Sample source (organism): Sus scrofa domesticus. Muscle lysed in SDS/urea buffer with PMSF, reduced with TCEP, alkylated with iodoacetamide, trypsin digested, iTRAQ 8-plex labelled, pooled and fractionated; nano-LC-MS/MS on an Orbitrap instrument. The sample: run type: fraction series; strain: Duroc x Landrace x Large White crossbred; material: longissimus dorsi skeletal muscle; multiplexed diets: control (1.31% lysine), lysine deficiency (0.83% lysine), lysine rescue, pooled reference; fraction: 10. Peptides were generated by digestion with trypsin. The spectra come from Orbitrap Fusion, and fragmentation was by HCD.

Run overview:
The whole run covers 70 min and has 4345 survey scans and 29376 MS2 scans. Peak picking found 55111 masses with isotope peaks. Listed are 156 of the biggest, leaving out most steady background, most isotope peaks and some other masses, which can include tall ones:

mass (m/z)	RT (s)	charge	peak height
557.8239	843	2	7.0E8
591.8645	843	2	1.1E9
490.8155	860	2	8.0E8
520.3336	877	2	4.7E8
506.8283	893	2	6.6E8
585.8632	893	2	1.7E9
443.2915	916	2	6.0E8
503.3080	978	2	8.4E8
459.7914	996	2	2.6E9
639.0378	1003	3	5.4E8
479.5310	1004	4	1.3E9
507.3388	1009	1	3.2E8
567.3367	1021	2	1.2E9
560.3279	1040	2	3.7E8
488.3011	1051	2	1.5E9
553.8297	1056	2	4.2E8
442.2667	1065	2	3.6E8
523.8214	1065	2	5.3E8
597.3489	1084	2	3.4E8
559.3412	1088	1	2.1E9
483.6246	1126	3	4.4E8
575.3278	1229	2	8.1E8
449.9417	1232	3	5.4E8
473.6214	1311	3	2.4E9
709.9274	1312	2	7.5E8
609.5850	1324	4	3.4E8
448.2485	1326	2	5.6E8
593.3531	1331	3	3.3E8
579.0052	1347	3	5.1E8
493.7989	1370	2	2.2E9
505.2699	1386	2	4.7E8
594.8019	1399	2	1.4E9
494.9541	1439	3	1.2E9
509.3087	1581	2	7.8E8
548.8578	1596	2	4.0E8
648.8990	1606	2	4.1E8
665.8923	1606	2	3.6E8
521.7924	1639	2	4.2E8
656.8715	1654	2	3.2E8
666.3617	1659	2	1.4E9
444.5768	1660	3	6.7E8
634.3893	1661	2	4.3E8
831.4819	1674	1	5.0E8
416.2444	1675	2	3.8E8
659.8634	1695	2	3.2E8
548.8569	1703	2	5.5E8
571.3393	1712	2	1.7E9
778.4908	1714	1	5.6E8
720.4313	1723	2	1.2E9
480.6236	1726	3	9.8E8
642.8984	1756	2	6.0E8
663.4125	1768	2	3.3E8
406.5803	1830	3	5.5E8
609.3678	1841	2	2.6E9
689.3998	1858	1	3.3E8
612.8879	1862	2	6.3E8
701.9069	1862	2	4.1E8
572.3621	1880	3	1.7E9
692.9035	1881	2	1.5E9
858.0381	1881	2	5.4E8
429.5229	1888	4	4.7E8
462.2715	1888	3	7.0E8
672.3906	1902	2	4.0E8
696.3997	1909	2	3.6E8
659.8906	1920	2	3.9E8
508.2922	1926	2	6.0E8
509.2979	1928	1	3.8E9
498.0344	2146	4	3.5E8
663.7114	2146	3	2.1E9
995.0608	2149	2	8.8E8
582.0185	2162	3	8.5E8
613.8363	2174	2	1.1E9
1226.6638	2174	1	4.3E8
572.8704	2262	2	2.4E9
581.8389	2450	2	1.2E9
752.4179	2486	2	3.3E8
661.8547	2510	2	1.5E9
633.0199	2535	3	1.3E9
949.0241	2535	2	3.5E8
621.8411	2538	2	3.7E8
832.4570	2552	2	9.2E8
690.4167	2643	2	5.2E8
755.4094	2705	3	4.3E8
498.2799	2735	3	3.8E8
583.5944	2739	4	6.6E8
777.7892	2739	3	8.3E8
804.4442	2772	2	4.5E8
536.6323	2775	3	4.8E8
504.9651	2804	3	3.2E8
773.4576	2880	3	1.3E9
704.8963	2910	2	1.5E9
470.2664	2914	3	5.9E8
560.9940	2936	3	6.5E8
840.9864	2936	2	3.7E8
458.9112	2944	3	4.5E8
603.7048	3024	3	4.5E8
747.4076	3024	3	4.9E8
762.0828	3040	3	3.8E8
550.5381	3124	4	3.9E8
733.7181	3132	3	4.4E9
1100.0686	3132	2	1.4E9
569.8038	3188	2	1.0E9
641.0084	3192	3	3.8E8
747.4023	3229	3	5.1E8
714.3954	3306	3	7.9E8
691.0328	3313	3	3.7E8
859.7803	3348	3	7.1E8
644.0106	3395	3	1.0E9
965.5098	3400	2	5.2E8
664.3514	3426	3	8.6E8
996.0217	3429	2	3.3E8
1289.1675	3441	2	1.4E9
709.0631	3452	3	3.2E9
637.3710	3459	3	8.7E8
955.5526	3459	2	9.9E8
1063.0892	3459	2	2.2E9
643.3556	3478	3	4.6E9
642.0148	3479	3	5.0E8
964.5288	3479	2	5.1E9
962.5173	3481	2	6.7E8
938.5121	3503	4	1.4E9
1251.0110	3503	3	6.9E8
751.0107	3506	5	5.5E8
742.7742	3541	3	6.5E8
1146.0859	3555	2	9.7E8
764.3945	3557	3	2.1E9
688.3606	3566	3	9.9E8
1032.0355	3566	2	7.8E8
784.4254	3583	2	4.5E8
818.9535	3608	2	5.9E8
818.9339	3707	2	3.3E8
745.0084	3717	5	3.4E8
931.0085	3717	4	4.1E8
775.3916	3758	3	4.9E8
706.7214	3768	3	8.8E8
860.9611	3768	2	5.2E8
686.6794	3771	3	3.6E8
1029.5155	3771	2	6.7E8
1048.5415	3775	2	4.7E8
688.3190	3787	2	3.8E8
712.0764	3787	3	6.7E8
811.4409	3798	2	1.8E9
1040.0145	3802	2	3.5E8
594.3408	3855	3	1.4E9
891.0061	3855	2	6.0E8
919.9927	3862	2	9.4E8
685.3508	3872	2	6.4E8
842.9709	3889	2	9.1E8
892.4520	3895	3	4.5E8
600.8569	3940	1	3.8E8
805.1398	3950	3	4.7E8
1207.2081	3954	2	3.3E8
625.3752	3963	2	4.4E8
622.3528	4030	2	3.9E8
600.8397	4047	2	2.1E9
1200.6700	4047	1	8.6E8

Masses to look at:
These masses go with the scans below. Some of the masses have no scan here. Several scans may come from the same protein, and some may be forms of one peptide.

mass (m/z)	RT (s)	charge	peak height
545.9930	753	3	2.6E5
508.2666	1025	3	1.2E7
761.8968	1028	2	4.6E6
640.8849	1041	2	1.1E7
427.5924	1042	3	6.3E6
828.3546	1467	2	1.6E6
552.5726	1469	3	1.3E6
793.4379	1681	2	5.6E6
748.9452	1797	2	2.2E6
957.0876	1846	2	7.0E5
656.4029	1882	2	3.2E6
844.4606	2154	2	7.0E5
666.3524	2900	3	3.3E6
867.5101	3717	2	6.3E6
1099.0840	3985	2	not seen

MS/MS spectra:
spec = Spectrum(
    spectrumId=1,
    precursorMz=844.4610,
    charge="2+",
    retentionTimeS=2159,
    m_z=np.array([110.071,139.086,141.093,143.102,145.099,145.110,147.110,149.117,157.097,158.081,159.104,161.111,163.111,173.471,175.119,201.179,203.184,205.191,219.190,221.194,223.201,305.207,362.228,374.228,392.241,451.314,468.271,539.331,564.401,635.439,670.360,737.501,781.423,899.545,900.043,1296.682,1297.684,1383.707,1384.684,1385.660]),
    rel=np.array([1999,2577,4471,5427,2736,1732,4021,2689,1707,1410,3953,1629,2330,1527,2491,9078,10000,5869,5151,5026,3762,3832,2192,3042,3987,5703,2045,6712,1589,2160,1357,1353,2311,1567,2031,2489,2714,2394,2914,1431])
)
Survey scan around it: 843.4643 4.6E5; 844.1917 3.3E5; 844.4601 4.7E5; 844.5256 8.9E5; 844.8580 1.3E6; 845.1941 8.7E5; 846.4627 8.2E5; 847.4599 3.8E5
Top candidate: (itraq8)-SPIESTTEPPAVR
Match probability: 90%
Protein: SEC24 family member C (SEC24C, A0A0B8S014)
Identified fragments: 539.331 y5; 392.241 b1; 1297.684 y12 13C; 175.119 y1; 1296.682 y12

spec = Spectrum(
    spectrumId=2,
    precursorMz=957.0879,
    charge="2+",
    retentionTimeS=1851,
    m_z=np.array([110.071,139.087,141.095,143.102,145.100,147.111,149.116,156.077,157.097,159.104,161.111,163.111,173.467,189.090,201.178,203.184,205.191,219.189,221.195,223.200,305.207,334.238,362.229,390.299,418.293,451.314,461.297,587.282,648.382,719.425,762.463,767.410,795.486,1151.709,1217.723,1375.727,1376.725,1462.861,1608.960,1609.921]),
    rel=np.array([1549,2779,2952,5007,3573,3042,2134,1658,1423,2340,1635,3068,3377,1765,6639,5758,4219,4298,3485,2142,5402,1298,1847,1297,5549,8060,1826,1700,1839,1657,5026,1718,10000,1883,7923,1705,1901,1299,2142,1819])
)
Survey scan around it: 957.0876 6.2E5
Top candidate: (itraq8)-LTEAK(itraq8)PVDK(itraq8)
Match probability: 75%
Protein: Mitochondrial ribosomal protein L12 (MRPL12, A0A8D1TLW2), if the peptide is right
Identified fragments: 451.314 y1; 418.293 b1; 762.463 y4; 1151.709 b5; 648.382 b3; 719.425 b4; 1462.861 b8; 390.299 a1

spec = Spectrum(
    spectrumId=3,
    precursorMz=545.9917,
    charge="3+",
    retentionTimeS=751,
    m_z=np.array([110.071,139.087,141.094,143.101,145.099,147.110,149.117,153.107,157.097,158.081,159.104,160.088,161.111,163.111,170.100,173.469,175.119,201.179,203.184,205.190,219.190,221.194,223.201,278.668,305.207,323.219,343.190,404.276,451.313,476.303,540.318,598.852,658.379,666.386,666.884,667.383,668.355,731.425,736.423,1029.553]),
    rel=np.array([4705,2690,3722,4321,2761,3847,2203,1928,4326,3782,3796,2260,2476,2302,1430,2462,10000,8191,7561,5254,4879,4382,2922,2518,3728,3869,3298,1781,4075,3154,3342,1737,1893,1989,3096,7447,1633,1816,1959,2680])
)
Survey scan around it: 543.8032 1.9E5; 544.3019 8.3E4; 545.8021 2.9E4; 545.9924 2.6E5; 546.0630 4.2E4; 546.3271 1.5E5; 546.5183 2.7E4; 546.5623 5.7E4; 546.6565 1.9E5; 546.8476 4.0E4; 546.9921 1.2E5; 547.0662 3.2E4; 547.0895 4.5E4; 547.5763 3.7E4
Top candidate: (itraq8)-VK(itraq8)DEPQRR
Match probability: 95%
Protein: Non-histone chromosomal protein HMG-17 (HMGN2, P80272)
Identified fragments: 175.119 y1; 540.318 p-NH3+++; 343.190 y5++; 476.303 b3++; 278.668 y4++; 731.425 b7++; 404.276 b1; 668.355 y5-NH3

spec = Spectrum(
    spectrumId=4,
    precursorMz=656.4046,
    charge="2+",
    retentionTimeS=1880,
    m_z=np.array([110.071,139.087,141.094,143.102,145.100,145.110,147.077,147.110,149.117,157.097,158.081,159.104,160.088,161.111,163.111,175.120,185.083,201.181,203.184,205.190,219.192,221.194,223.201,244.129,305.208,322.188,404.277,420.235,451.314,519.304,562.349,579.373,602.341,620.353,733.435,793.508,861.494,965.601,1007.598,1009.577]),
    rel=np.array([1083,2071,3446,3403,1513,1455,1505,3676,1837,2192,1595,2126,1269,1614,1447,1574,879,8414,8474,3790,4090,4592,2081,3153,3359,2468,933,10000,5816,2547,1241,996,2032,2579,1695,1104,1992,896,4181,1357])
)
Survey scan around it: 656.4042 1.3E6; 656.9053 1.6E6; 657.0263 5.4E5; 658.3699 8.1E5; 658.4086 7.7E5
Top candidate: (itraq8)-DVTGALK(itraq8)
Match probability: 85%
Protein: Olfactory receptor (LOC110259735, A0A8D1JTS4)
Identified fragments: 420.235 b1; 451.314 y1; 620.353 b3; 519.304 b2; 602.341 b3-H2O; 861.494 b6; 793.508 y5

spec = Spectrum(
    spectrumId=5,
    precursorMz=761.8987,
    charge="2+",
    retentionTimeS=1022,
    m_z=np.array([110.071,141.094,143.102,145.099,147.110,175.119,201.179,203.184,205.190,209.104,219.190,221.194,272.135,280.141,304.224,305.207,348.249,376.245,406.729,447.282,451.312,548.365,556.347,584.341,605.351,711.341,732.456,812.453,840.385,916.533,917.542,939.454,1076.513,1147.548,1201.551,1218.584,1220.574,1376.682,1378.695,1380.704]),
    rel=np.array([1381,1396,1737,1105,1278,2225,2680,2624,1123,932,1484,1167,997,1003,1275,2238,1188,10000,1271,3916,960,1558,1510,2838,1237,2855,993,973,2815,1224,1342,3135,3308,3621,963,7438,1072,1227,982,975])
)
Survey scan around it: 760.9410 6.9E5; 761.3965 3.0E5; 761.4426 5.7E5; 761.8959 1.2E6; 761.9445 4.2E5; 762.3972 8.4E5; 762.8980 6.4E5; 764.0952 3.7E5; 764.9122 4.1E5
Top candidate: (itraq8)-AAHVEYSTANR
Match probability: 99%
Protein: Elongation factor Tu (A0A4X1UAP2)
Identified fragments: 376.245 b1; 447.282 b2; 1147.548 y10; 1076.513 y9; 939.454 y8; 711.341 y6; 584.341 b3; 840.385 y7; 175.119 y1; 556.347 a3; 110.071 immonium H; 406.729 b5++; 348.249 a1; 272.135 y2-NH3; 812.453 b5; 209.104 int. AH

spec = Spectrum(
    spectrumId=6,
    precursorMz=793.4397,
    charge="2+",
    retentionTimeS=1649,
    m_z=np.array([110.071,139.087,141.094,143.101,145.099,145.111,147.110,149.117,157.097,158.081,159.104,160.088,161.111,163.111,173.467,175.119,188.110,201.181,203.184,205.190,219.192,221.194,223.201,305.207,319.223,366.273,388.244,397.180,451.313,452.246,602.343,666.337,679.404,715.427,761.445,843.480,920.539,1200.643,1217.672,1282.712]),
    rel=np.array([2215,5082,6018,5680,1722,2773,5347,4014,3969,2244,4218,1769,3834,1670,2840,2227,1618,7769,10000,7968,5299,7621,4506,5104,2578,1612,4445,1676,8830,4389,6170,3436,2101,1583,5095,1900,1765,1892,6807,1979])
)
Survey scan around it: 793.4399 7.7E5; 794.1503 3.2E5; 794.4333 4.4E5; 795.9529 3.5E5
Top candidate: (itraq8)-M(ox)VDLQNNK(itraq8)
Match probability: 90%
Protein: Asporin (ASPN, A0A8D1VZA0)
Identified fragments: 451.313 y1; 602.343 b3-CH4SO; 761.445 p-CH4SO++; 452.246 b1; 666.337 b3; 679.404 y3; 843.480 b5-CH4SO; 920.539 y5; 715.427 b4-CH4SO

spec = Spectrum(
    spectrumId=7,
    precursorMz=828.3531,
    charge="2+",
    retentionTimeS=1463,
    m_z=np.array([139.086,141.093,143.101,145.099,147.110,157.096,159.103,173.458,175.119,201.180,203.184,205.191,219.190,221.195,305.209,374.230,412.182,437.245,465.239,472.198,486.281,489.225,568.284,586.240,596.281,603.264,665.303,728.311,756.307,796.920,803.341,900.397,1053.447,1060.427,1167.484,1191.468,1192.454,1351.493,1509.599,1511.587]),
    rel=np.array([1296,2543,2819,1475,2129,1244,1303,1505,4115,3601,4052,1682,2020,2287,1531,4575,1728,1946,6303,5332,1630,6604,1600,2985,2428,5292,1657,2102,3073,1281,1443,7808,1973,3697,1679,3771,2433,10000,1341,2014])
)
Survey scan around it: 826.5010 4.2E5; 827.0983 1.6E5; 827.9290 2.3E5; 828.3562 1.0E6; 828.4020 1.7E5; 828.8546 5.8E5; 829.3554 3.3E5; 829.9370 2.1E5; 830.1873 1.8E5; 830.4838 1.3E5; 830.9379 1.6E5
Top candidate: (itraq8)-C(cam)MC(cam)PAENPGC(cam)R
Match probability: 99%
Protein: Fibulin-5 (A0A480VMY9)
Identified fragments: 900.397 y8; 489.225 y4; 465.239 b1; 472.198 y4-NH3; 603.264 y5; 175.119 y1; 1191.468 y10; 1060.427 y9; 756.307 b3; 586.240 y5-NH3; 596.281 b2; 728.311 a3; 1053.447 b6; 437.245 a1; 412.182 int. PAEN; 1167.484 b7; 568.284 a2; 803.341 y7

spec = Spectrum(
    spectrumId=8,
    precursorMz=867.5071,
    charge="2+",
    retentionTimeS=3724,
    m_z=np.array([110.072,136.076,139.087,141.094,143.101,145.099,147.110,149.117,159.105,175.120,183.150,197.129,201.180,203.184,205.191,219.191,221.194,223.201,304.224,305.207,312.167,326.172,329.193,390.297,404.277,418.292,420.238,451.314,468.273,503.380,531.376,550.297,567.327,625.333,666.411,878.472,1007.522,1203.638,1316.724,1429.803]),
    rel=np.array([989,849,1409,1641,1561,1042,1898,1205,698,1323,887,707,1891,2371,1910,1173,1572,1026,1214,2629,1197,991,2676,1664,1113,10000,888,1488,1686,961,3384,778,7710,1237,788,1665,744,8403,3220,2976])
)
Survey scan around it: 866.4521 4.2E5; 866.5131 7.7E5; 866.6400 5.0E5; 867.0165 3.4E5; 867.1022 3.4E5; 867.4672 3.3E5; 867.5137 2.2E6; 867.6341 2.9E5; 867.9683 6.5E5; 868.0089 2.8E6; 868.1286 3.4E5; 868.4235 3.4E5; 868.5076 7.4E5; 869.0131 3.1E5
Top candidate: (itraq8)-LLPVESVYSIPGR
Match probability: 99%
Protein: Elongation factor Tu (A0A4X1UAP2)
Identified fragments: 418.292 b1; 1203.638 y11; 531.376 b2; 1316.724 y12; 329.193 y3; 878.472 y8; 390.297 a1; 175.120 y1; 312.167 y3-NH3; 326.172 int. PVE; 503.380 a2; 136.076 immonium Y; 1007.522 y9; 197.129 int. PV

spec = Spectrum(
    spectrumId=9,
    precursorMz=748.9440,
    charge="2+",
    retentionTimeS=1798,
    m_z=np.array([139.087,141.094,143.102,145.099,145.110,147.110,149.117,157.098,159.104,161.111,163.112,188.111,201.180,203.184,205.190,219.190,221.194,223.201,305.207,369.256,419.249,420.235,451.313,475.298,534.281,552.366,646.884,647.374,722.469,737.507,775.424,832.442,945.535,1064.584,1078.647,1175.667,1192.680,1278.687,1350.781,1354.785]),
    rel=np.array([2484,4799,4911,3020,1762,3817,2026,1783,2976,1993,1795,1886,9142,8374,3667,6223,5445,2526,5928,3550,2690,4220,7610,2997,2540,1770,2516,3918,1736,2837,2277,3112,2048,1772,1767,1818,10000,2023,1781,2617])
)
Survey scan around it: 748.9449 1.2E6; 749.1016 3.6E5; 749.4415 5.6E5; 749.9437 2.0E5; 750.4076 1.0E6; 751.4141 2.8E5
Top candidate: (itraq8)-DNIQGITK(itraq8)
Match probability: 99%
Protein: Histone H4 (P62802)
Identified fragments: 451.313 y1; 420.235 b1; 647.374 b3; 832.442 b5; 534.281 b2; 775.424 b4; 945.535 b6; 552.366 y2; 722.469 y4

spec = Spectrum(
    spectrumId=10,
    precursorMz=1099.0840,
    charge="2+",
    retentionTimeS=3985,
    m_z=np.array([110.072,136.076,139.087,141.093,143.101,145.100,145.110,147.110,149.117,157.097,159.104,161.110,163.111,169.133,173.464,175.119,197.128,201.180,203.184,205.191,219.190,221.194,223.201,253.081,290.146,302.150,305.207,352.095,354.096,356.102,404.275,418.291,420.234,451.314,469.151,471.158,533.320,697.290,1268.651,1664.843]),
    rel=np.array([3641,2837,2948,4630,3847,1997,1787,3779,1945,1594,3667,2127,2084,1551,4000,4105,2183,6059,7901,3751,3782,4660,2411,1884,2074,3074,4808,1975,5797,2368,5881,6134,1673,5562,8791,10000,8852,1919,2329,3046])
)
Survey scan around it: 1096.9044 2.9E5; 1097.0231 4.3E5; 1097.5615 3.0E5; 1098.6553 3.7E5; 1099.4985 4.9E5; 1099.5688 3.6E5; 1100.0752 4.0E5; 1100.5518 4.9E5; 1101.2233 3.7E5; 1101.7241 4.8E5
Top candidate: (itraq8)-LDPDAIPSPIQVIEDDR
Match probability: 45%
Lower-ranked matches: (itraq8)-IDPDAIPSPIQVIEDDR - 45%
The sequence fits with Ile and with Leu.
Protein: SEC24 family member C (SEC24C, A0A0B8S014)
Identified fragments (top candidate): 533.320 b2; 418.291 b1; 175.119 y1; 1664.843 y15; 1268.651 y11; 290.146 y2

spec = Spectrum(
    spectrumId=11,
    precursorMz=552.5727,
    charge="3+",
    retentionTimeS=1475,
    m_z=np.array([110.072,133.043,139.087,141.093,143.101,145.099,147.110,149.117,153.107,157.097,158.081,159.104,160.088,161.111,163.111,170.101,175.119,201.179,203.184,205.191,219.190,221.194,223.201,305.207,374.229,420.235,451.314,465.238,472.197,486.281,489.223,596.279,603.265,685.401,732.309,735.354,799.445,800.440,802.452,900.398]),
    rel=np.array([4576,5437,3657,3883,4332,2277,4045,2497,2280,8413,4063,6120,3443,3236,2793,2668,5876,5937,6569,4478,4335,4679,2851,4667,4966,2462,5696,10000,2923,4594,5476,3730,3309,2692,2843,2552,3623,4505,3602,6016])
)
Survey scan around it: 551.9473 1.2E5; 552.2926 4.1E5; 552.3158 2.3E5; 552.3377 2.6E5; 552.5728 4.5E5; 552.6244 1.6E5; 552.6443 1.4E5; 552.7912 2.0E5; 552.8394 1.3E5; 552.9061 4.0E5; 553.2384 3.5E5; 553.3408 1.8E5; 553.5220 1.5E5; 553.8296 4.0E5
Same neutral mass as scan 7, at another charge and at about the same time. Recurring here: scan 7's b1, b2, y1, y4, y5 and y8.
Top candidate: (itraq8)-C(cam)MC(cam)PAENPGC(cam)R
Match probability: 99%
Protein: Fibulin-5 (A0A480VMY9)
Identified fragments: 465.238 b1; 900.398 y8; 175.119 y1; 489.223 y4; 133.043 immonium C(cam); 596.279 b2; 603.265 y5; 472.197 y4-NH3; 732.309 y6

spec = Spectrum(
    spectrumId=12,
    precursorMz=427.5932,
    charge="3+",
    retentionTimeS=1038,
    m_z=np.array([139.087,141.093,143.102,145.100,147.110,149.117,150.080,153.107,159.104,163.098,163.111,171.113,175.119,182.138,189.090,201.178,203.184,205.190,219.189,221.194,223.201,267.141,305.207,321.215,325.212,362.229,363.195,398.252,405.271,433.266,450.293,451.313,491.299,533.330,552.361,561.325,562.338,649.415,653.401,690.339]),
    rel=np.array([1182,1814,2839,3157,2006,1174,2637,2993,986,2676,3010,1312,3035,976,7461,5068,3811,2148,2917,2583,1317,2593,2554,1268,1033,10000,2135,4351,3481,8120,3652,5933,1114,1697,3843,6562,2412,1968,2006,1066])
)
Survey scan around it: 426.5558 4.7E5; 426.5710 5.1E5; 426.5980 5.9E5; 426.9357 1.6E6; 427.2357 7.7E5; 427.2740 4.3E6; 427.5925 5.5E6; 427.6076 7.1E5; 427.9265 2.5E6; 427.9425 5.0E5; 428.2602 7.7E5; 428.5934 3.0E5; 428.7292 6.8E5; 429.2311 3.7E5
Top candidate: (itraq8)-GAQAPTK(itraq8)
Match probability: 99%
Protein: Large ribosomal subunit protein eL29 (RPL29, Q95281)
Identified fragments: 362.229 b1; 433.266 b2; 561.325 b3; 451.313 y1; 552.361 y2; 405.271 a2; 305.207 cleaved tag; 649.415 y3; 533.330 a3; 325.212 y3++

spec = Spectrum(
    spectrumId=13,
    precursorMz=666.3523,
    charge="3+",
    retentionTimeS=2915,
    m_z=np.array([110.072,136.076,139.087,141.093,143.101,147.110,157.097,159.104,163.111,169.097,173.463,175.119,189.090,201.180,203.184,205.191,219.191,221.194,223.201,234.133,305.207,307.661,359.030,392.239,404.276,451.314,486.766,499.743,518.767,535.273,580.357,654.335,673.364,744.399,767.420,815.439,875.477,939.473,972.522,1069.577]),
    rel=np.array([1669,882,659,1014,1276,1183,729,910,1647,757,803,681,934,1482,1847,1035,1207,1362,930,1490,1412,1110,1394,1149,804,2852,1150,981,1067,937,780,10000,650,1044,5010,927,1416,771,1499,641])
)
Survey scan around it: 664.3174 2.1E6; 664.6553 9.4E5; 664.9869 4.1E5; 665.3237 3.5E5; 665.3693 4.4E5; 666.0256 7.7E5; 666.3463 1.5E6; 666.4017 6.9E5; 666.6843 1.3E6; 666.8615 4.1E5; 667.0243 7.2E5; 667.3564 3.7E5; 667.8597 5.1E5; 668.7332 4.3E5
Top candidate: (itraq8)-SFDIPPPPM(ox)DEK(itraq8)
Match probability: 90%
Protein: Phosphoglycerate mutase (PGAM2, B5KJG2)
Identified fragments: 654.335 b3; 767.420 b4; 451.314 y1; 972.522 y6-CH4SO; 875.477 y5-CH4SO; 486.766 y6-CH4SO++; 392.239 b1; 518.767 y6++; 580.357 y2; 939.473 y5; 1069.577 y7-CH4SO

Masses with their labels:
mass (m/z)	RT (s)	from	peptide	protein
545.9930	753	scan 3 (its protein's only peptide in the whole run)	(itraq8)-VK(itraq8)DEPQRR	HMGN2 (rests on one peptide)
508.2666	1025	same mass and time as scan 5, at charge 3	(itraq8)-AAHVEYSTANR	Elongation factor Tu (A0A4X1UAP2)
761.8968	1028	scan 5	(itraq8)-AAHVEYSTANR	Elongation factor Tu (A0A4X1UAP2)
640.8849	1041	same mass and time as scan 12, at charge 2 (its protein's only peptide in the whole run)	(itraq8)-GAQAPTK(itraq8)	RPL29 (rests on one peptide)
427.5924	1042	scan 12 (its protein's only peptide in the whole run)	(itraq8)-GAQAPTK(itraq8)	RPL29 (rests on one peptide)
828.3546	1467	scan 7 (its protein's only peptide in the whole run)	(itraq8)-C(cam)MC(cam)PAENPGC(cam)R	Fibulin-5 (A0A480VMY9) (rests on one peptide)
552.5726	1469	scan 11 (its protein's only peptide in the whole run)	(itraq8)-C(cam)MC(cam)PAENPGC(cam)R	Fibulin-5 (A0A480VMY9) (rests on one peptide)
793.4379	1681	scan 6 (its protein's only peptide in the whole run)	(itraq8)-M(ox)VDLQNNK(itraq8)	ASPN (rests on one peptide)
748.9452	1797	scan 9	(itraq8)-DNIQGITK(itraq8)	Histone H4 (P62802)
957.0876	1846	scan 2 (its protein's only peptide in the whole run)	(itraq8)-LTEAK(itraq8)PVDK(itraq8) (uncertain)	MRPL12, if the peptide is right (rests on one peptide)
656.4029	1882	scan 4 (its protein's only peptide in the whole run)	(itraq8)-DVTGALK(itraq8)	Olfactory receptor (A0A8D1JTS4) (rests on one peptide)
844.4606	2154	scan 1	(itraq8)-SPIESTTEPPAVR	SEC24C
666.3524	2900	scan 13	(itraq8)-SFDIPPPPM(ox)DEK(itraq8)	PGAM2
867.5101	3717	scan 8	(itraq8)-LLPVESVYSIPGR	Elongation factor Tu (A0A4X1UAP2)
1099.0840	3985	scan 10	(itraq8)-LDPDAIPSPIQVIEDDR (I or L uncertain)	SEC24C

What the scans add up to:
- Scans 1 and 10: 2 peptides of SEC24 family member C (SEC24C, A0A0B8S014). These scans cover residues 322-338 and 958-970 of its 1095 residues.
- Scans 5 and 8: 2 peptides of Elongation factor Tu (A0A4X1UAP2). These scans cover residues 233-243 and 382-394 of its 575 residues.